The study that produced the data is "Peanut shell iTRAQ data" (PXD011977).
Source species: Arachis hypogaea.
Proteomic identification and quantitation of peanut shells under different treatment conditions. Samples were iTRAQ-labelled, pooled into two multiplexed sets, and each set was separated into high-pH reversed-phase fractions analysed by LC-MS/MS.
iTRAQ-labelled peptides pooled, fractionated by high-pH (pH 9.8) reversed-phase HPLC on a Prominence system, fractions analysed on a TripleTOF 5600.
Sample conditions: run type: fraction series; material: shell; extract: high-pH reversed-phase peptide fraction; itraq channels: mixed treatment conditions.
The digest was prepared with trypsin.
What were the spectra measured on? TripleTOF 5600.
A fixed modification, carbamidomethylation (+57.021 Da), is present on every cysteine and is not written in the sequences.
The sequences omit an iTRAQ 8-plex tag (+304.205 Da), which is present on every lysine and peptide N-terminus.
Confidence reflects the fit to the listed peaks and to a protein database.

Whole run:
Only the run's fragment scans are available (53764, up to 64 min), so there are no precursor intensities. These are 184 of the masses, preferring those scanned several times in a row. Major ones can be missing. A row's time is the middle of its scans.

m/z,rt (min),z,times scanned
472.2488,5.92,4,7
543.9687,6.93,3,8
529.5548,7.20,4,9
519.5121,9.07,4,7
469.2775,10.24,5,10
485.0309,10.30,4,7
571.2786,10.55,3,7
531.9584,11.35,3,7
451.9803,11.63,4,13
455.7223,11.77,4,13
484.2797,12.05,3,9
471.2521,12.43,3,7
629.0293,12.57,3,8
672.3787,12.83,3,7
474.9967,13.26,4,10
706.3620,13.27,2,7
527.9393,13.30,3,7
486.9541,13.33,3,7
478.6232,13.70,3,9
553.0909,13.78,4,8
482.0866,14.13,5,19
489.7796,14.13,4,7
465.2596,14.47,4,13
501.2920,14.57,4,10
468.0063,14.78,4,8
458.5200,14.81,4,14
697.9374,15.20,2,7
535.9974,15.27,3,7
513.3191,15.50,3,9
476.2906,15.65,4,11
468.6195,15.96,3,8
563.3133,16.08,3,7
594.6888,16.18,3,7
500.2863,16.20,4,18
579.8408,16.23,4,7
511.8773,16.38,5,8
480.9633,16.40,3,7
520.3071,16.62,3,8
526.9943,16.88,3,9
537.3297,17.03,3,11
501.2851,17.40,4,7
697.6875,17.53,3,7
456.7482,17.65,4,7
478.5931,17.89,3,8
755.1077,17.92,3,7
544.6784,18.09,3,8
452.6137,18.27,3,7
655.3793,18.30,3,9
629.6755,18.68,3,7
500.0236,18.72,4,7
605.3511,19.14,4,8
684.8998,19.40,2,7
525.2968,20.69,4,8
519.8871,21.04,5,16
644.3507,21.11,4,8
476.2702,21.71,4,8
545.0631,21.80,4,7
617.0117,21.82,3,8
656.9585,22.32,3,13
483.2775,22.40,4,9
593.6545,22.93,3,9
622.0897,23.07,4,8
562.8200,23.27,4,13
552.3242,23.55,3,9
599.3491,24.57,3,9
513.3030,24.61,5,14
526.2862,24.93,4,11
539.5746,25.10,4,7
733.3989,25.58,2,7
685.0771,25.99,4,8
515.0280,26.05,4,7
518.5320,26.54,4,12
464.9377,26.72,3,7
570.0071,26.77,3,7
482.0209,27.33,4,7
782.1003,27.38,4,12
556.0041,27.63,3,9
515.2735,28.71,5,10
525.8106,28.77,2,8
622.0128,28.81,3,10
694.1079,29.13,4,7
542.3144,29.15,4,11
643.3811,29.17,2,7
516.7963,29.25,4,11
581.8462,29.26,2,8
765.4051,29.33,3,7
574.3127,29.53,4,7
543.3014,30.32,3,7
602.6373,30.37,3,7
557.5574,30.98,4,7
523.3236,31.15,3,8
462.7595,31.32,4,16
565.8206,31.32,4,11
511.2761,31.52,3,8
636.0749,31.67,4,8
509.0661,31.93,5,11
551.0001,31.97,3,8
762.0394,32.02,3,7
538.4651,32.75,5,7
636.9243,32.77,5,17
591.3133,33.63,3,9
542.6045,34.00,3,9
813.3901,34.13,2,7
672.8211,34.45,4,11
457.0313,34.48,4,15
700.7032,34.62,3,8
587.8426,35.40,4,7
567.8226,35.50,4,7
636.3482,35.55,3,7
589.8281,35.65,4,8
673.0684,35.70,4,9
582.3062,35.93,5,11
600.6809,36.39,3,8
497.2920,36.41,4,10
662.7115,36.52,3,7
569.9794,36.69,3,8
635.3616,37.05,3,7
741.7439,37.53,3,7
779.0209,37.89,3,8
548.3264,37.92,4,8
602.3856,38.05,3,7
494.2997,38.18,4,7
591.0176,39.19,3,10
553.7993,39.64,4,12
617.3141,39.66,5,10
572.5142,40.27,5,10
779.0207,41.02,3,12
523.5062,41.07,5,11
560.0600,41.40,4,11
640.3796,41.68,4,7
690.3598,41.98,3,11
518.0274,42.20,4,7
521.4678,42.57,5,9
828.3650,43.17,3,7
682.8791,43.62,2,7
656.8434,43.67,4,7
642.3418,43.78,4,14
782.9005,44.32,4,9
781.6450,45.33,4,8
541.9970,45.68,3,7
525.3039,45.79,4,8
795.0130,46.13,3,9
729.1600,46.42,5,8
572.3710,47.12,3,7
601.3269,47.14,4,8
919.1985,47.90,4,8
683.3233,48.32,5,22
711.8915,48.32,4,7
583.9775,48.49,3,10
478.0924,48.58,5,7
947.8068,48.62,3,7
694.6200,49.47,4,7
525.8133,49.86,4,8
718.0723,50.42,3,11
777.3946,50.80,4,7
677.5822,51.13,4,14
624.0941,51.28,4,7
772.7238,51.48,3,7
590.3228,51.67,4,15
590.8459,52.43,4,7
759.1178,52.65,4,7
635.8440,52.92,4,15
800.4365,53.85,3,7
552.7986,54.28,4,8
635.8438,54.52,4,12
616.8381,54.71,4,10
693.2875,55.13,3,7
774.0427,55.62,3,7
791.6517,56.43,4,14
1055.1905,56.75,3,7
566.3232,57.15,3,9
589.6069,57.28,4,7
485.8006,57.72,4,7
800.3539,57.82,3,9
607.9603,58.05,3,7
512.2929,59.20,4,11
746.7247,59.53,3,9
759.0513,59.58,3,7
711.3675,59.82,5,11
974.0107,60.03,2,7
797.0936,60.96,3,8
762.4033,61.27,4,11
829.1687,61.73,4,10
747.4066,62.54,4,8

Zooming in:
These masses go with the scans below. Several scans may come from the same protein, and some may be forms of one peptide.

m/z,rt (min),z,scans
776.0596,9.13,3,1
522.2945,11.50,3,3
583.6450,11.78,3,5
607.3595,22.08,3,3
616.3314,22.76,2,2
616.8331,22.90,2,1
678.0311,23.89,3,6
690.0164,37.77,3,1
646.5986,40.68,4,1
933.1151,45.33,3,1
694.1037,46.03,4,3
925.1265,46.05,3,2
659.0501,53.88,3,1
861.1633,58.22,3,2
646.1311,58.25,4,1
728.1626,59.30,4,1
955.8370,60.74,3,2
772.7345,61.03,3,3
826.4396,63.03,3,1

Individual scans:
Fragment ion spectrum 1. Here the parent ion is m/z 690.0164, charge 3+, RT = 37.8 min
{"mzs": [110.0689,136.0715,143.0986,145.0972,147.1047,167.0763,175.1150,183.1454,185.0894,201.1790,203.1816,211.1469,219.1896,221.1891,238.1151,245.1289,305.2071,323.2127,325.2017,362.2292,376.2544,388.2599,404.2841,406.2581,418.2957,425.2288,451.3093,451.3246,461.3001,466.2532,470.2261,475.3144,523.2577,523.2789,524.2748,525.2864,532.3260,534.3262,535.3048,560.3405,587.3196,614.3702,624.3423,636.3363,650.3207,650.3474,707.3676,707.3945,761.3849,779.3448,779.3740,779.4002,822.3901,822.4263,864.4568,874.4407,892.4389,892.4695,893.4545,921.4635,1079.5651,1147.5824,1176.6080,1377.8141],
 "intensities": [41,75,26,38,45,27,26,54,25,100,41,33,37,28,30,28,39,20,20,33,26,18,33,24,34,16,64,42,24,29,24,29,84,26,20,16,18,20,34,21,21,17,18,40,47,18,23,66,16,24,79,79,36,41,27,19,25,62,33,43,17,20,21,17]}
Peptide candidates:
1. TEN[Deamidated]ELPSAVDALGGFSR, 0.99
Protein: phosphoribosylaminoimidazole carboxylase (Ahy_B09g097121, A0A444XNG7)
What each peak is: y2-NH3 245.1289, b1 406.2581, internal-PSAVD 470.2261, y5 523.2577, b2 535.3048, y6 636.3363, b3 650.3207, y7 707.3945, b4 779.3740, y8 822.4263, b5-H2O 874.4407, b5 892.4695, y9 921.4635, y11 1079.5651, b8 1147.5824, y12 1176.6080

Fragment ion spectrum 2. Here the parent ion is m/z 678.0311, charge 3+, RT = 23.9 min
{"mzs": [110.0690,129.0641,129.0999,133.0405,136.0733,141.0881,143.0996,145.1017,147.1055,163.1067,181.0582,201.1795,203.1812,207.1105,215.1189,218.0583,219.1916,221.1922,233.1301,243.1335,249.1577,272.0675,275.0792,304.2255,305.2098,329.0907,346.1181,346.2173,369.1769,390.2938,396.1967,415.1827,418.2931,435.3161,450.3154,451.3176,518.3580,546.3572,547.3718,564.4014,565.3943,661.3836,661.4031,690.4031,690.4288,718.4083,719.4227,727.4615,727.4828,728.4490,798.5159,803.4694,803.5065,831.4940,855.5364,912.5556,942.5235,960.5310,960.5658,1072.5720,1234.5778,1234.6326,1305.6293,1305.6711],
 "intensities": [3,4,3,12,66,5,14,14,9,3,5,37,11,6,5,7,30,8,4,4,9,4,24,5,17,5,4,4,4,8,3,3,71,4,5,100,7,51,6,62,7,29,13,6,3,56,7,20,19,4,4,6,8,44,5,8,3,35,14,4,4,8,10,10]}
Peptide candidates:
1. LDVPCACNFVTK, 0.60
Protein: Bifunctional inhibitor/plant lipid transfer protein/seed storage helical domain-containing protein (Ahy_A03g016205, A0A445E2I3), if the peptide is right
What each peak is: cleaved tag 305.2098, internal-ACN 346.1181, b1 418.2931, y1 451.3176, y4 798.5159, y5 912.5556, b6 960.5310, y6 1072.5720, b8 1234.5778

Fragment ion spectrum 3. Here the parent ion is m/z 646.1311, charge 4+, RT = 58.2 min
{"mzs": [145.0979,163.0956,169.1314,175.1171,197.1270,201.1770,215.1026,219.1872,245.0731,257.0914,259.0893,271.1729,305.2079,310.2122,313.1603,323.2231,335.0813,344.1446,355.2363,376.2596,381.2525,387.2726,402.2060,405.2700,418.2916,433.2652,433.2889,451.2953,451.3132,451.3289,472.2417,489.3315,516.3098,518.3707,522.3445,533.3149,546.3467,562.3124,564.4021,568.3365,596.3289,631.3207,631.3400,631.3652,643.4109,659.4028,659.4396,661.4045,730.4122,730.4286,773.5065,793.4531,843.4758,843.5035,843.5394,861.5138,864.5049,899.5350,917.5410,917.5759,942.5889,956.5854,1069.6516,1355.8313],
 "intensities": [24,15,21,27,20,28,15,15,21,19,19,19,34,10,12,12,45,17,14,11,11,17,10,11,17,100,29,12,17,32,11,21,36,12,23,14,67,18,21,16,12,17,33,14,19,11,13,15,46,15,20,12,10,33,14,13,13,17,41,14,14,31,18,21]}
Peptide candidates:
1. QIINSGPVIASQLLLVDEVIR, 0.99
Protein: T-complex protein 1 subunit zeta (Ahy_A04g017088, A0A445D9Y2)
What each peak is: y1 175.1171, internal-PV 197.1270, internal-VD 215.1026, y2-NH3 271.1729, internal-PVI 310.2122, internal-VDE 344.1446, internal-QLL 355.2363, internal-PVIA 381.2525, y3 387.2726, a1 405.2700, b1 433.2652, y4 516.3098, a2 518.3707, b2 546.3467, y5 631.3400, b3 659.4396, y6 730.4122, b5-NH3 843.4758, y7 843.5035, y16^2+ 861.5138, b6-H2O 899.5350, b6 917.5410, y8 956.5854, y9 1069.6516

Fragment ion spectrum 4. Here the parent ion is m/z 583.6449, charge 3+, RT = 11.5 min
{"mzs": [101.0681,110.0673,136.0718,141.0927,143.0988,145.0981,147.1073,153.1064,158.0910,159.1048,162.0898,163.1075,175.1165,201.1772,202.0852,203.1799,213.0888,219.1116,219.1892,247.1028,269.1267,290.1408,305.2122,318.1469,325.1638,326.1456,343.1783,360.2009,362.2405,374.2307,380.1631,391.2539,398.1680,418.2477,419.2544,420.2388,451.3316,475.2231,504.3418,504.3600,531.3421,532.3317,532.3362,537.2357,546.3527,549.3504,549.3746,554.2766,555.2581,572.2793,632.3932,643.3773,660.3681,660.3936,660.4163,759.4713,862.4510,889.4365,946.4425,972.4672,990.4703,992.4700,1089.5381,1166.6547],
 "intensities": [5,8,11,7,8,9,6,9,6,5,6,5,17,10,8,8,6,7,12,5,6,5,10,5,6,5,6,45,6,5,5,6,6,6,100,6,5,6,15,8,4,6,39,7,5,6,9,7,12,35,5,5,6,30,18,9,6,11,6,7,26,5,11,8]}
Peptide candidates:
1. NAVADSGAVEEINR, 0.25
Protein: U-box domain-containing protein (Ahy_B10g106166, A0A444X9Y4), if the peptide is right
What each peak is: y1-NH3 158.0910, y1 175.1165, cleaved tag 305.2122, a1 391.2539, b1 419.2544, b4-NH3 643.3773, b4 660.3936, b6 862.4510, y10 1089.5381

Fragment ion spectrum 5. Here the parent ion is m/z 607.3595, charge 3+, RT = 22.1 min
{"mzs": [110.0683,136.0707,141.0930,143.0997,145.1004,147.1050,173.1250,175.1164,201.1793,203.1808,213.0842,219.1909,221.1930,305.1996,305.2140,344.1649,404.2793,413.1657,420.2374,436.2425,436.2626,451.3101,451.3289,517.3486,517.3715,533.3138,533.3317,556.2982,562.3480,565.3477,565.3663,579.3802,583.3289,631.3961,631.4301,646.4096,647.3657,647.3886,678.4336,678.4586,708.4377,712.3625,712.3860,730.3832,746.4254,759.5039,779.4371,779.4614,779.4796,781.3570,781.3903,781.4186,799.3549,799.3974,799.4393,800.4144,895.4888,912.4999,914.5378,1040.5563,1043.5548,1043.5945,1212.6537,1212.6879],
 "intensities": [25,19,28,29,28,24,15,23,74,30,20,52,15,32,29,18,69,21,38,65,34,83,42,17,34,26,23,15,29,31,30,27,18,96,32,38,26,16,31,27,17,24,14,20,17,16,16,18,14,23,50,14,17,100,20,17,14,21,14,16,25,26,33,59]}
Peptide candidates:
1. VLNPN[Deamidated]AEVLNK, 0.85
2. VLNPNAEVLNK as its M+1 isotope, 0.05
Protein: T-complex protein 1 subunit zeta (Ahy_A04g017088, A0A445D9Y2)
What each peak is under the best match: b1 404.2793, y1 451.3101, b2 517.3715, y2 565.3663, b3 631.3961, y3 678.4336, b6 914.5378, b7 1043.5548

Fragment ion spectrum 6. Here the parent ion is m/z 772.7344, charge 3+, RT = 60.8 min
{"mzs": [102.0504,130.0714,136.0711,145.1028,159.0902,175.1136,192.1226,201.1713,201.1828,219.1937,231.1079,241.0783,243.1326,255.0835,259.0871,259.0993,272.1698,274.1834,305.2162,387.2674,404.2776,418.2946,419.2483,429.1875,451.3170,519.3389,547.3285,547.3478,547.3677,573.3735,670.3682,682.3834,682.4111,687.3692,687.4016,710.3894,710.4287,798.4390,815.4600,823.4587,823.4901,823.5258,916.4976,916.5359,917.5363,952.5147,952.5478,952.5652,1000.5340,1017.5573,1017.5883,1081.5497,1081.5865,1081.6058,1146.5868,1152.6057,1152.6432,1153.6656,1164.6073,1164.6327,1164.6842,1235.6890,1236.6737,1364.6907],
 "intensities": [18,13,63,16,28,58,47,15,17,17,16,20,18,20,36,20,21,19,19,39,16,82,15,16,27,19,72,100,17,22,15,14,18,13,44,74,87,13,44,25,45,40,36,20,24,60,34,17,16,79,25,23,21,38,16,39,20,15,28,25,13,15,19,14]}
Peptide candidates:
1. LEYLEEAFTTQNWIVR, 0.99
Protein: dolichyl-diphosphooligosaccharide--protein glycotransferase (Ahy_B05g074386, A0A444YYQ4)
What each peak is: W immonium 159.0902, internal-LE 243.1326, y2 274.1834, y3 387.2674, b1 418.2946, internal-QNW 429.1875, a2 519.3389, b2 547.3478, y5-NH3 670.3682, a3 682.4111, y5 687.4016, b3 710.3894, y6-NH3 798.4390, y6 815.4600, b4 823.4901, y7 916.4976, b5 952.5147, y8-NH3 1000.5340, y8 1017.5573, b6 1081.5865, y9-H2O 1146.5868, b7 1152.6057, y9 1164.6073, y11 1364.6907

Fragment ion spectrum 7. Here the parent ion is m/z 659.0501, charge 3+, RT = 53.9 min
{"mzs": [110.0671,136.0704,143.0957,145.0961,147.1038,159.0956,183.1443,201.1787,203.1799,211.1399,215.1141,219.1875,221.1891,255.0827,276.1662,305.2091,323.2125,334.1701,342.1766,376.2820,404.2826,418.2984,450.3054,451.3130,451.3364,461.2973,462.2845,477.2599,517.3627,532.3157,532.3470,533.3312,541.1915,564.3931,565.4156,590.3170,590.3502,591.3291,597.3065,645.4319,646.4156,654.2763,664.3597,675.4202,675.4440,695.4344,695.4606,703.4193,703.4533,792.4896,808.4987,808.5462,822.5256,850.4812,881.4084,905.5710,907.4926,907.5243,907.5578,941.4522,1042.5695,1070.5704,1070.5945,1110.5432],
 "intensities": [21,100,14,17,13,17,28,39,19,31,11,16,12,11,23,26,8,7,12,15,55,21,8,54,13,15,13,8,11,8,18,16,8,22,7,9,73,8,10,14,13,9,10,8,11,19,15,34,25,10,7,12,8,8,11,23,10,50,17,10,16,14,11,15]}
Peptide candidates:
1. VGELFGYPLMIK, 0.99
Protein: phosphoribosylaminoimidazole carboxylase (Ahy_B09g097121, A0A444XNG7)
What each peak is: cleaved tag 305.2091, a1 376.2820, b1 404.2826, y1 451.3130, b2 461.2973, y2 564.3931, y3 695.4344, b4 703.4193, b5 850.4812, y5 905.5710, b6 907.5243, a7 1042.5695, b7 1070.5704

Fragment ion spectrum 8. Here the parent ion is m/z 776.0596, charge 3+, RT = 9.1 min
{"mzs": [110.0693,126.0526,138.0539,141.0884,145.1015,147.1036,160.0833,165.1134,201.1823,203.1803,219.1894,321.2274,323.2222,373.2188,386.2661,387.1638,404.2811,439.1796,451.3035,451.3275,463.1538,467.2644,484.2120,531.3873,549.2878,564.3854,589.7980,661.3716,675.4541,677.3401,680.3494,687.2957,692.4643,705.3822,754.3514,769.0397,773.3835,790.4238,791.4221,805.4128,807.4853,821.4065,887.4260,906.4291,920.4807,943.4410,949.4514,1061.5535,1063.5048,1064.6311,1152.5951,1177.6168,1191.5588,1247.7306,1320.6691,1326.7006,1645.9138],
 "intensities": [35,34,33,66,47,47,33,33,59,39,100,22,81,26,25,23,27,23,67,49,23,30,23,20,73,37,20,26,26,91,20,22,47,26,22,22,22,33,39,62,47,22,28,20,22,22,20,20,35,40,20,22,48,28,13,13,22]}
Peptide candidates:
1. EDQQEEQAGTVDQIK, 0.99
Protein: Uncharacterized protein (Ahy_A01g003860, A0A445EUL6)
What each peak is: y1 451.3275, b2 549.2878, b3 677.3401, y3 692.4643, b4 805.4128, y4 807.4853, b6 1063.5048, y7 1064.6311, b7 1191.5588

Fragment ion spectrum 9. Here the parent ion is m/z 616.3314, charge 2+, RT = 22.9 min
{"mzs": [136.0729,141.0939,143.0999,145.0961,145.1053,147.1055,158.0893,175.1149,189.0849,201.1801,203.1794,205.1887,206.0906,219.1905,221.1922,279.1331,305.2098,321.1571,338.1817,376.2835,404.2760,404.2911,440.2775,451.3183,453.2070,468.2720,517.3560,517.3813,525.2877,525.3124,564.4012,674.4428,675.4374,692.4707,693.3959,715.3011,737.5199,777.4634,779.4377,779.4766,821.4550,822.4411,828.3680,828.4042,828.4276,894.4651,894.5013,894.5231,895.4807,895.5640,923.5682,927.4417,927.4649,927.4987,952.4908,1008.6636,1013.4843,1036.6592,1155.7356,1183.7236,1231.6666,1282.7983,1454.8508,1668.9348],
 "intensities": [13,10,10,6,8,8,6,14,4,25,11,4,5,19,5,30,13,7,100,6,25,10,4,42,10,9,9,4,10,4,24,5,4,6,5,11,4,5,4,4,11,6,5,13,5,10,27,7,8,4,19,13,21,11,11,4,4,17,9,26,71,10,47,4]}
Peptide candidates:
1. VIFDDYR, 0.95
Protein: dolichyl-diphosphooligosaccharide--protein glycotransferase (Ahy_B05g074386, A0A444YYQ4)
What each peak is: Y immonium 136.0729, y1-NH3 158.0893, cleaved tag 305.2098, y2-NH3 321.1571, y2 338.1817, a1 376.2835, b1 404.2760, y3 453.2070, b2 517.3560, y5 715.3011, y6 828.4042, b5 894.5013

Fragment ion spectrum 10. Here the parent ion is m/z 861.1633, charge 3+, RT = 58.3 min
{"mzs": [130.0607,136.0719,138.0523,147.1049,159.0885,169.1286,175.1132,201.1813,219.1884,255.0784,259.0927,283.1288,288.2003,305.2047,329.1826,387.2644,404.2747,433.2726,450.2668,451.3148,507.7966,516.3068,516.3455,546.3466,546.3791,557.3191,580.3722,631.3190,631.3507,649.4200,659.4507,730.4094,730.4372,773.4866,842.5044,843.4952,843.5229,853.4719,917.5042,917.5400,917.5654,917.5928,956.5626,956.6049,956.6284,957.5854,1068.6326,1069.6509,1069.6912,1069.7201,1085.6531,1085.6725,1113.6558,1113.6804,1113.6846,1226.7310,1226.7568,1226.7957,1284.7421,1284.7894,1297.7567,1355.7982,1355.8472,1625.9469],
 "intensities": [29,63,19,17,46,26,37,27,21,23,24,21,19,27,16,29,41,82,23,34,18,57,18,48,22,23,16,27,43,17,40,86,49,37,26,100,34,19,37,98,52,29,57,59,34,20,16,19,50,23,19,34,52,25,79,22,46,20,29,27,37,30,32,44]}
Same neutral mass as scan 3, in a different charge state and at about the same time. Shared peaks include that scan's b3, b6, y3, y4, y5, y6, y7 and y9.
Peptide candidates:
1. QIINSGPVIASQLLLVDEVIR, 0.99
Protein: T-complex protein 1 subunit zeta (Ahy_A04g017088, A0A445D9Y2)
What each peak is: y2 288.2003, internal-SQL 329.1826, y3 387.2644, b1 433.2726, y4 516.3068, b2 546.3466, y5 631.3507, b3 659.4507, y6 730.4094, b4 773.4866, b5-H2O 842.5044, y7 843.4952, b6 917.5400, y8 956.5626, y9 1069.6509, a8 1085.6531, b8 1113.6558, b9 1226.7310, y11 1284.7421, b10 1297.7567, y12 1355.7982, b13 1625.9469

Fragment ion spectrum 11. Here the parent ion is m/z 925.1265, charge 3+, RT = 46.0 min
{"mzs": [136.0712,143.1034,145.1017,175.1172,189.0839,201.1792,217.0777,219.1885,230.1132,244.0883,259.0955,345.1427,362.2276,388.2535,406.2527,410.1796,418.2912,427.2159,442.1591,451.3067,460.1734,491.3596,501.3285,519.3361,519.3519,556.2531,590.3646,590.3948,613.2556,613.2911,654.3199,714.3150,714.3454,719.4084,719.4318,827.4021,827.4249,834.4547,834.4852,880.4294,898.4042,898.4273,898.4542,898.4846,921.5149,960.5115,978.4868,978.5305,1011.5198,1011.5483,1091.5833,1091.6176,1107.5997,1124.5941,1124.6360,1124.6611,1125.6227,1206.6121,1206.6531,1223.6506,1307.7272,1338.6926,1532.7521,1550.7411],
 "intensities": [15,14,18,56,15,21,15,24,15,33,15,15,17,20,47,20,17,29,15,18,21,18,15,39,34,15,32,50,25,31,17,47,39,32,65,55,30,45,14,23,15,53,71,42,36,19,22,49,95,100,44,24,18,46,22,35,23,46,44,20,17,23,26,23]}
Peptide candidates:
1. TLAEN[Deamidated]SGLDTQDVIIALTGEHDR, 0.99
Protein: T-complex protein 1 subunit zeta (Ahy_A04g017088, A0A445D9Y2)
What each peak is: y1 175.1172, internal-TQ 230.1132, b1 406.2527, y3-NH3 410.1796, b2-H2O 501.3285, b2 519.3519, y4 556.2531, y6 714.3150, b4 719.4318, y7 827.4021, b5 834.4547, y8-H2O 880.4294, y8 898.4273, y16^2+ 898.4542, b7-H2O 960.5115, b7 978.4868, y9 1011.5198, b8 1091.5833, y10-NH3 1107.5997, y10 1124.5941, b9 1206.6121, y11-NH3 1206.6531, y11 1223.6506, y12 1338.6926, b12-H2O 1532.7521, b12 1550.7411

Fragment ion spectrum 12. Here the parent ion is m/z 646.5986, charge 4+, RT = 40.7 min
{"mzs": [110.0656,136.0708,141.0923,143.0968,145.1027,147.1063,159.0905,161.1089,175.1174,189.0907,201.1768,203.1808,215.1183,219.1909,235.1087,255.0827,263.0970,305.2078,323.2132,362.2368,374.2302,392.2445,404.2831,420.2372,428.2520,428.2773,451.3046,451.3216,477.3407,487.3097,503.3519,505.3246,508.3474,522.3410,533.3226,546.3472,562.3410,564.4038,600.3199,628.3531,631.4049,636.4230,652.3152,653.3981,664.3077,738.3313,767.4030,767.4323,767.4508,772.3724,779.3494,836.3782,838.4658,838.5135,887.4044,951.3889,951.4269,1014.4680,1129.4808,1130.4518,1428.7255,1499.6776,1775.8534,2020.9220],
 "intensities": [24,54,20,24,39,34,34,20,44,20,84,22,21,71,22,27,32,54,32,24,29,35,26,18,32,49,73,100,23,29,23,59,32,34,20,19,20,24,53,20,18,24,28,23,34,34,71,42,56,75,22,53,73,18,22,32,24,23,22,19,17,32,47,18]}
Peptide candidates: no reliable match

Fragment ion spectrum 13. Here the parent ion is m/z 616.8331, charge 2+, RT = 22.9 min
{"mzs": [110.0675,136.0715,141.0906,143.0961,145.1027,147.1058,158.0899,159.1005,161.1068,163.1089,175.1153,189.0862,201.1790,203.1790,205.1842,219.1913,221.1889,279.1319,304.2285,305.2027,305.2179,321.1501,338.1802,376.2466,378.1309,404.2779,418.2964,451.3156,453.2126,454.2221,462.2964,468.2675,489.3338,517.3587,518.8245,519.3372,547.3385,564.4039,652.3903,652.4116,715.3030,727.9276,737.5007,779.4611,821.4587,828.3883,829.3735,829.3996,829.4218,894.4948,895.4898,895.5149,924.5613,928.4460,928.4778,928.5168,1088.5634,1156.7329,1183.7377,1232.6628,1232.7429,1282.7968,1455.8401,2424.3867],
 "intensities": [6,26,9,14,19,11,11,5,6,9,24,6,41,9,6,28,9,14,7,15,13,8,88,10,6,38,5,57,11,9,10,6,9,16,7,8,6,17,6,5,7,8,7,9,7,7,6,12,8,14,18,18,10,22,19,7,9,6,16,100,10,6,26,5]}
Peptide candidates:
1. VIFDDYR as its M+1 isotope, 0.85
Protein: dolichyl-diphosphooligosaccharide--protein glycotransferase (Ahy_B05g074386, A0A444YYQ4)
What each peak is: y1-NH3 158.0899, y2-NH3 321.1501, y2 338.1802, internal-FDD 378.1309, b1 404.2779, y3 453.2126, b2 517.3587, y5 715.3030, b4 779.4611, y6 828.3883, b5 894.4948

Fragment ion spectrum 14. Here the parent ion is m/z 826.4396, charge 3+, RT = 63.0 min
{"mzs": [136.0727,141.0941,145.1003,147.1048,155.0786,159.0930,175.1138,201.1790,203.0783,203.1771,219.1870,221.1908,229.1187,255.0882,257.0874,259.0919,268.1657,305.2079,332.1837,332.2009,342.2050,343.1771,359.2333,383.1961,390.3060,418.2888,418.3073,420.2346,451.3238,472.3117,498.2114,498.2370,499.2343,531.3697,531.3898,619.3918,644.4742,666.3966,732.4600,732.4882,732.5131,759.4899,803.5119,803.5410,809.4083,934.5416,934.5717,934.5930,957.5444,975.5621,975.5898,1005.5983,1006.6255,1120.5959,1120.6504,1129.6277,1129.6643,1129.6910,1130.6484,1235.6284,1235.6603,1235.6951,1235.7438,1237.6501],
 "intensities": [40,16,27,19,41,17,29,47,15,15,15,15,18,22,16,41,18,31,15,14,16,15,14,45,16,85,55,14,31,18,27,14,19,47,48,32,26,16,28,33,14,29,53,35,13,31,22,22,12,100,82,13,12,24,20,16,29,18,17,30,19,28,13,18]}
Peptide candidates:
1. IIIDTDPGIDDAMAIFLALR, 0.99
Protein: Inosine nucleosidase (Ahy_A10g046771, A0A445B0J8)
What each peak is: internal-PGI 268.1657, y3 359.2333, a1 390.3060, b1 418.2888, b2 531.3898, y5 619.3918, b3 644.4742, y6 732.4882, b4 759.4899, y7 803.5119, y15^2+ 809.4083, y8 934.5416, b6-H2O 957.5444, b6 975.5621, y9 1005.5983, y10 1120.5959, b8 1129.6277, y11 1235.6603

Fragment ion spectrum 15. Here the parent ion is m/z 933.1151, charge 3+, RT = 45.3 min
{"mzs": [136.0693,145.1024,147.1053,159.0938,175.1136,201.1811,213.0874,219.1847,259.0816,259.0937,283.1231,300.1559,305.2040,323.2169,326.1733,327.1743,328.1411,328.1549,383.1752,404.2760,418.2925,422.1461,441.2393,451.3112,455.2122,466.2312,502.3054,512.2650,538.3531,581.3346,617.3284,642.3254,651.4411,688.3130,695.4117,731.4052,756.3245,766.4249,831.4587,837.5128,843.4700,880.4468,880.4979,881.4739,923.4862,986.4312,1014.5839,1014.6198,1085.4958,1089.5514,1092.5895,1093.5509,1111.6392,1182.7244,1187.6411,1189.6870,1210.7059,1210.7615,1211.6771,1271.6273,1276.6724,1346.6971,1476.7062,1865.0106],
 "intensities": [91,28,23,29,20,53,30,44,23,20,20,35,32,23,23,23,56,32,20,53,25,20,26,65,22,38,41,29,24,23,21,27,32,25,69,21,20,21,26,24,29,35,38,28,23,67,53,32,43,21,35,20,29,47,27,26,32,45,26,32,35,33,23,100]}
Peptide candidates:
1. EFLGEPDLASYSVVMVDEAHER, 0.90
Protein: RNA helicase (Ahy_A10g047825, A0A445B3K7)
What each peak is: y4 512.2650, b2 581.3346, y6 756.3245, y8 986.4312, y9 1085.4958, b8-H2O 1187.6411, y11 1271.6273, b9 1276.6724

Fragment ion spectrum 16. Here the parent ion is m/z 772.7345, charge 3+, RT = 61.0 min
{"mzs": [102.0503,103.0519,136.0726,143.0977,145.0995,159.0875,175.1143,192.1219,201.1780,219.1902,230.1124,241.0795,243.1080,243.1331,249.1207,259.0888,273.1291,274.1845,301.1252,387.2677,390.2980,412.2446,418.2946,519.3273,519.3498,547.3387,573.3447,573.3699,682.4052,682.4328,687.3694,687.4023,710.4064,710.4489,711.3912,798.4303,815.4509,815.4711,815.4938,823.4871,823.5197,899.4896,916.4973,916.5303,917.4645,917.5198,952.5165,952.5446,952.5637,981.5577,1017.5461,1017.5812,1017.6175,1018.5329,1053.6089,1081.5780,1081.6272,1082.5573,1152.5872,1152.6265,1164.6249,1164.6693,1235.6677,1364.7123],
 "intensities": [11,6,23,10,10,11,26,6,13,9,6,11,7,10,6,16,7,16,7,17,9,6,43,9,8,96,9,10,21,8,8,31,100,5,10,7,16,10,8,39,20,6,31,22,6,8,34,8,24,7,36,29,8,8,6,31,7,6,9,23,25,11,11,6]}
The same precursor as scan 6 and at about the same time. The peaks in common include that scan's y2, y3, y5, y6, y7, y8, y9 and y11.
Peptide candidates:
1. LEYLEEAFTTQNWIVR, 0.99
Protein: dolichyl-diphosphooligosaccharide--protein glycotransferase (Ahy_B05g074386, A0A444YYQ4)
What each peak is: internal-TQ 230.1124, internal-QN 243.1080, internal-LE 243.1331, internal-FT 249.1207, y2 274.1845, y3 387.2677, a1 390.2980, b1 418.2946, a2 519.3498, b2 547.3387, y4 573.3447, a3 682.4052, y5 687.4023, b3 710.4064, y6-NH3 798.4303, y6 815.4509, b4 823.4871, y7-NH3 899.4896, y7 916.4973, b5 952.5165, y8 1017.5461, b6 1081.5780, b7 1152.6265, y9 1164.6249, y10 1235.6677, y11 1364.7123

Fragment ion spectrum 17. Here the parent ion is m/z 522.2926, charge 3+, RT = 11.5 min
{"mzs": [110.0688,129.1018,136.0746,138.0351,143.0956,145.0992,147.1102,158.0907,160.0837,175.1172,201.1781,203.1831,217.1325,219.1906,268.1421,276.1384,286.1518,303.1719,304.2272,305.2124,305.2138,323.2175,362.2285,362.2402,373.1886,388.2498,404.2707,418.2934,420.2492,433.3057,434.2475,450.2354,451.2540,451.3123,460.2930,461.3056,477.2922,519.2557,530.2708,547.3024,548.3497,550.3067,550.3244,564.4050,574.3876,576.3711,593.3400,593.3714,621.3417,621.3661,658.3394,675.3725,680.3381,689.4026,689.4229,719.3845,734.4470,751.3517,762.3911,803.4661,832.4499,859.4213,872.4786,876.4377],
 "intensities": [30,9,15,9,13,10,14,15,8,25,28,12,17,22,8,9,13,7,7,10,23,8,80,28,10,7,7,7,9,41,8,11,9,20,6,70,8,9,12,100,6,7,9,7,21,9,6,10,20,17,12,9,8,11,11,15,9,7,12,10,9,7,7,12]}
Peptide candidates:
1. GVIDNSQPFQR, 0.99
Protein: dolichyl-diphosphooligosaccharide--protein glycotransferase (Ahy_B05g074386, A0A444YYQ4)
What each peak is: y1-NH3 158.0907, y1 175.1172, y2-NH3 286.1518, y2 303.1719, cleaved tag 305.2138, b1 362.2285, y6-NH3^2+ 373.1886, a2 433.3057, b2 461.3056, y4-NH3 530.2708, y4 547.3024, b3 574.3876, y5-NH3 658.3394, b4 689.4229, y6 762.3911, b5 803.4661, y7-NH3 859.4213, b6-H2O 872.4786, y7 876.4377

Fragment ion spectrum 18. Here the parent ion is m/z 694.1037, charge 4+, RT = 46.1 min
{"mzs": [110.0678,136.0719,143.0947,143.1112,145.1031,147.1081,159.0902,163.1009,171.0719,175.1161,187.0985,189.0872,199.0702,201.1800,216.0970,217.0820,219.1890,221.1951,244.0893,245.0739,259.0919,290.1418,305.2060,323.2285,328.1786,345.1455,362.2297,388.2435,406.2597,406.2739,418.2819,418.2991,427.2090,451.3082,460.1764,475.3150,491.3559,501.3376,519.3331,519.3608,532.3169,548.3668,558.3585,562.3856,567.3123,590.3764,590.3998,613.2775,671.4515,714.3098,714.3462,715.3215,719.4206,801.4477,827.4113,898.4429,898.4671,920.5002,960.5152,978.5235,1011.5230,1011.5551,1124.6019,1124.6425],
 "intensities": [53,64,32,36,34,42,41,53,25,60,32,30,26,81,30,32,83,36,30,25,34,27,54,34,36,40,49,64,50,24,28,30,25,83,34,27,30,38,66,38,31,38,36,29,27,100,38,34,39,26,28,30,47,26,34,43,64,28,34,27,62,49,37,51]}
Peptide candidates:
1. TLAENSGLDTQDVIIALTGEHDR as its M+1 isotope, 0.70
2. TLAENSGLDTQ[Deamidated]DVIIALTGEHDR, 0.15
Protein: T-complex protein 1 subunit zeta (Ahy_A04g017088, A0A445D9Y2)
What each peak is under the best match: y1 175.1161, y2 290.1418, b1 406.2597, y3 427.2090, a2 491.3559, b2-H2O 501.3376, a3 562.3856, b3 590.3764, y5 613.2775, y6 714.3098, b4 719.4206, y7 827.4113, y8 898.4429, y16^2+ 898.4671, b6 920.5002, y9 1011.5230, y10 1124.6019

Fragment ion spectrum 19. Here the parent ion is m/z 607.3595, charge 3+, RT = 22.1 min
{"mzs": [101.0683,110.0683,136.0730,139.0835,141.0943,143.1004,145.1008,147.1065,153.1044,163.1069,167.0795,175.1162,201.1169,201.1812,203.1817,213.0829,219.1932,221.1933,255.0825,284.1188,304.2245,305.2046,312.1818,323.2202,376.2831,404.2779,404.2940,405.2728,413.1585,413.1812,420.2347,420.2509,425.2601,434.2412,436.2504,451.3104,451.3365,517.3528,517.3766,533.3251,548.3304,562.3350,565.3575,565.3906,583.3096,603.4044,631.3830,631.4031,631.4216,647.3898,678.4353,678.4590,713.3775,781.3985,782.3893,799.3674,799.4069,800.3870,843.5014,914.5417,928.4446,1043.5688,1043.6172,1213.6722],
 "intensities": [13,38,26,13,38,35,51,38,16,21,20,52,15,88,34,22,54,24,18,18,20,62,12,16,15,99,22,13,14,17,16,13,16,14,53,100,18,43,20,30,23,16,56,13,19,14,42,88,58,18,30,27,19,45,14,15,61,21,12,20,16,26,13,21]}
Same precursor as scan 5 and at about the same time. Shared peaks include that scan's b1, b3, b6, b7, y1, y2 and y3.
Peptide candidates:
1. VLNPN[Deamidated]AEVLNK, 0.80
2. VLNPNAEVLNK as its M+1 isotope, 0.10
Protein: T-complex protein 1 subunit zeta (Ahy_A04g017088, A0A445D9Y2)
What each peak is under the best match: a1 376.2831, b1 404.2779, y1 451.3104, b2 517.3528, y2-NH3 548.3304, y2 565.3575, a3 603.4044, b3 631.4031, y3 678.4353, b5 843.5014, b6 914.5417, b7 1043.5688

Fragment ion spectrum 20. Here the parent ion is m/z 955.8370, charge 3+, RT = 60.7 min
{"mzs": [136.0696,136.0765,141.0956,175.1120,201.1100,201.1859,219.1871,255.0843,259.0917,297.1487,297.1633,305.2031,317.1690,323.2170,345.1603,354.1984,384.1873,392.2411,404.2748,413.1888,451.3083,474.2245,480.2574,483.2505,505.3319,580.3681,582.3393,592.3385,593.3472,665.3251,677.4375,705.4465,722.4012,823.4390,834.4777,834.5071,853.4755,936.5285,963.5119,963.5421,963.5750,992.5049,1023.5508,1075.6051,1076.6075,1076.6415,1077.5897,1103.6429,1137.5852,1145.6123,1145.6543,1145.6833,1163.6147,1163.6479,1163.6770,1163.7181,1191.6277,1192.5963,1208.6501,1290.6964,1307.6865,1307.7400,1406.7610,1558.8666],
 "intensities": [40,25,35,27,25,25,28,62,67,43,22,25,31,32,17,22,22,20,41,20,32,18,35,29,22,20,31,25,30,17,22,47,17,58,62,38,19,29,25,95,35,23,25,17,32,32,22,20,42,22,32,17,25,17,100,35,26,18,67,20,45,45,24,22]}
Peptide candidates:
1. SLSLEEISPAQVVANSLTEIAYAR, 0.99
Protein: protein-serine/threonine phosphatase (Ahy_A03g014494, A0A445DY70)
What each peak is: Y immonium 136.0765, internal-SPAQ 384.1873, b1 392.2411, y4 480.2574, b2 505.3319, y5 593.3472, b4 705.4465, y7 823.4390, b5 834.4777, y8 936.5285, b6 963.5421, y9 1023.5508, b7 1076.6075, y10 1137.5852, b8-H2O 1145.6543, b8 1163.6479, y11 1208.6501, y12 1307.6865, y13 1406.7610, b12 1558.8666

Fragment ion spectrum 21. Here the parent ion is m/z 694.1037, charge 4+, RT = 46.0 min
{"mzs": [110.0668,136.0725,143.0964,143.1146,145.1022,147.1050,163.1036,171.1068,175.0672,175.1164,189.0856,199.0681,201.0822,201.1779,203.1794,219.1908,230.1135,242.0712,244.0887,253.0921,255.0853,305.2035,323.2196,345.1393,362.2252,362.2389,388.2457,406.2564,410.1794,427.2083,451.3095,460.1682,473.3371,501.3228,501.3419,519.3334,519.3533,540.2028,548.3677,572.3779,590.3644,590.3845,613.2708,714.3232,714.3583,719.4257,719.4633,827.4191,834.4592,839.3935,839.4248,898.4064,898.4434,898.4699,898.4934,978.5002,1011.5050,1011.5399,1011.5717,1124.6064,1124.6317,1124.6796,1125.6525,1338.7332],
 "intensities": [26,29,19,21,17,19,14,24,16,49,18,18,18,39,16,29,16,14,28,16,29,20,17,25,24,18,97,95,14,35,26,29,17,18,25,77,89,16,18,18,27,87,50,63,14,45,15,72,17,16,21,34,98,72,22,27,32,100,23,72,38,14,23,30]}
Same neutral mass as scan 11, in a different charge state and at about the same time. The peaks in common include that scan's b5, b7, y1, y6, y8, y9, y10 and y16^2+.
Peptide candidates:
1. TLAEN[Deamidated]SGLDTQDVIIALTGEHDR, 0.95
Protein: T-complex protein 1 subunit zeta (Ahy_A04g017088, A0A445D9Y2)
What each peak is: y1 175.1164, internal-TQ 230.1135, internal-HD 253.0921, internal-DTQ 345.1393, b1 406.2564, y3-NH3 410.1794, y3 427.2083, internal-DTQD 460.1682, b2-H2O 501.3419, b2 519.3533, b3-H2O 572.3779, b3 590.3845, y5 613.2708, y6 714.3232, b4 719.4257, b5 834.4592, y8 898.4434, y16^2+ 898.4699, b7 978.5002, y9 1011.5050, y10 1124.6064

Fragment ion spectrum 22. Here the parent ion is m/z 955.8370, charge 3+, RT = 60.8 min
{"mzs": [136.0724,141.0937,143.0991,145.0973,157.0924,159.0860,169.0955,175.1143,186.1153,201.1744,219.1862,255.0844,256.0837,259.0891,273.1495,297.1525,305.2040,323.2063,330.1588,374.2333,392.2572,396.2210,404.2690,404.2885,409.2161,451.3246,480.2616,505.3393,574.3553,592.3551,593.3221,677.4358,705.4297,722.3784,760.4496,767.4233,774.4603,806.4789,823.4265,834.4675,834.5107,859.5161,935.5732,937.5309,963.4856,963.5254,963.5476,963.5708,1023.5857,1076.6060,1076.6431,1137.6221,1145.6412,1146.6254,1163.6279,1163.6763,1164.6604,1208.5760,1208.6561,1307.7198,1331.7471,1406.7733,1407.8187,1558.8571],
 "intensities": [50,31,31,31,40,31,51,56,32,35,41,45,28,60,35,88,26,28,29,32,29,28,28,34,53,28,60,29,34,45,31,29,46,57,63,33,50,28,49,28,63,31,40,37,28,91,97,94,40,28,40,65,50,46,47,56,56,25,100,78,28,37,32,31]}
The same precursor as scan 20 and at about the same time. Recurring here: that scan's b6, b7, b8, b12, y4, y7 and y13.
Peptide candidates:
1. SLSLEEISPAQVVANSLTEIAYAR, 0.90
Protein: protein-serine/threonine phosphatase (Ahy_A03g014494, A0A445DY70)
What each peak is: internal-PAQ 297.1525, internal-PAQV 396.2210, y3 409.2161, y4 480.2616, b3-H2O 574.3553, b3 592.3551, y6 722.3784, y7 823.4265, b6 963.5254, b7 1076.6060, y21^2+ 1137.6221, b8-H2O 1145.6412, b8 1163.6279, y12 1307.7198, b10 1331.7471, y13 1406.7733, b12 1558.8571

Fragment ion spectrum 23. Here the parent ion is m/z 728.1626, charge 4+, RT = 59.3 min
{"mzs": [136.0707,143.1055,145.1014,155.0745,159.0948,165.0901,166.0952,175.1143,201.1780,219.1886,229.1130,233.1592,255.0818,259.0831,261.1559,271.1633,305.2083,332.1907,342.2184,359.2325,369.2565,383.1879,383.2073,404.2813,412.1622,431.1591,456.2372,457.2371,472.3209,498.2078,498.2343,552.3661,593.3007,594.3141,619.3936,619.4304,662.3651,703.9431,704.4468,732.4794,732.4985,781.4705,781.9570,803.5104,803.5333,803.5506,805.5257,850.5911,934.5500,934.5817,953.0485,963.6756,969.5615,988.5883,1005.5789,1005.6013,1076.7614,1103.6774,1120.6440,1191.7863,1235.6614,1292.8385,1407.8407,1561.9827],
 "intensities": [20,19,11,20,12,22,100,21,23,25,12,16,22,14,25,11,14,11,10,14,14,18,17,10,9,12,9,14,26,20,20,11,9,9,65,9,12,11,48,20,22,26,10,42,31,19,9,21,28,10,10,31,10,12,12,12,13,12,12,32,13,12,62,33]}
Relative to scan 14, this peptide measures about 432.32 Da heavier. Recurring here: that scan's y5, y6, y7, y8, y9 and y11.
Peptide candidates:
1. KIIIDTDPGIDDAMAIFLALR, 0.99
Protein: Inosine nucleosidase (Ahy_A10g046771, A0A445B0J8)
What each peak is: y3-NH3 342.2184, b1^2+ 369.2565, internal-DPGI 383.1879, y4 472.3209, y5 619.3936, b7^2+ 704.4468, y6 732.4794, b9^2+ 781.4705, y7 803.5104, b2 850.5911, y8 934.5500, b12^2+ 953.0485, b3 963.6756, y9 1005.6013, b4 1076.7614, b5 1191.7863, y11 1235.6614, b6 1292.8385, b7 1407.8407

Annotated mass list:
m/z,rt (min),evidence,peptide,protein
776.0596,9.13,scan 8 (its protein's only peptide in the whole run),EDQQEEQAGTVDQIK,Uncharacterized protein (A0A445EUL6) (rests on one peptide)
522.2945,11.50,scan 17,GVIDNSQPFQR,dolichyl-diphosphooligosaccharide--protein glycotransferase (A0A444YYQ4)
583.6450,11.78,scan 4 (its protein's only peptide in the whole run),NAVADSGAVEEINR (only a guess),"U-box domain-containing protein (A0A444X9Y4), if the peptide is right (rests on one peptide)"
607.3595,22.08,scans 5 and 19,VLNPN[Deamidated]AEVLNK,T-complex protein 1 subunit zeta (A0A445D9Y2)
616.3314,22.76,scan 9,VIFDDYR,dolichyl-diphosphooligosaccharide--protein glycotransferase (A0A444YYQ4)
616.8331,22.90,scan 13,VIFDDYR as its M+1 isotope,dolichyl-diphosphooligosaccharide--protein glycotransferase (A0A444YYQ4)
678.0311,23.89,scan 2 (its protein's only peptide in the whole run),LDVPCACNFVTK (uncertain),"Bifunctional inhibitor/plant lipid transfer protein/seed storage helical domain-containing protein (A0A445E2I3), if the peptide is right (rests on one peptide)"
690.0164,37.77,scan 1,TEN[Deamidated]ELPSAVDALGGFSR,phosphoribosylaminoimidazole carboxylase (A0A444XNG7)
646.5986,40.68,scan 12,unknown,-
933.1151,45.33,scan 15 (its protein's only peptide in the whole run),EFLGEPDLASYSVVMVDEAHER,RNA helicase (A0A445B3K7) (rests on one peptide)
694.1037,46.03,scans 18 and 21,TLAEN[Deamidated]SGLDTQDVIIALTGEHDR,T-complex protein 1 subunit zeta (A0A445D9Y2)
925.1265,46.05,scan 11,TLAEN[Deamidated]SGLDTQDVIIALTGEHDR,T-complex protein 1 subunit zeta (A0A445D9Y2)
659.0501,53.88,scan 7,VGELFGYPLMIK,phosphoribosylaminoimidazole carboxylase (A0A444XNG7)
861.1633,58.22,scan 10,QIINSGPVIASQLLLVDEVIR,T-complex protein 1 subunit zeta (A0A445D9Y2)
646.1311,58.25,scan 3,QIINSGPVIASQLLLVDEVIR,T-complex protein 1 subunit zeta (A0A445D9Y2)
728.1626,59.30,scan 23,KIIIDTDPGIDDAMAIFLALR,Inosine nucleosidase (A0A445B0J8)
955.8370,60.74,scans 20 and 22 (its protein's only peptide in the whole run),SLSLEEISPAQVVANSLTEIAYAR,protein-serine/threonine phosphatase (A0A445DY70) (rests on one peptide)
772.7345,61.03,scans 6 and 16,LEYLEEAFTTQNWIVR,dolichyl-diphosphooligosaccharide--protein glycotransferase (A0A444YYQ4)
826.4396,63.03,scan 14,IIIDTDPGIDDAMAIFLALR,Inosine nucleosidase (A0A445B0J8)

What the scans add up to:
- Scans 1 and 7: 2 peptides of phosphoribosylaminoimidazole carboxylase (Ahy_B09g097121, A0A444XNG7). These scans cover residues 215-226 and 242-258 of its 640 residues.
- Scans 3, 5, 10, 11, 18, 19 and 21: 3 peptides of T-complex protein 1 subunit zeta (Ahy_A04g017088, A0A445D9Y2). These scans cover residues 5-15, 484-506 and 536-556 of its 565 residues.
- Scans 6, 9, 13, 16 and 17: 3 peptides of dolichyl-diphosphooligosaccharide--protein glycotransferase (Ahy_B05g074386, A0A444YYQ4). These scans cover residues 485-495, 541-547 and 713-728 of its 739 residues.
- Scans 14 and 23: 2 peptides of Inosine nucleosidase (Ahy_A10g046771, A0A445B0J8). These scans cover residues 7-27 of its 321 residues.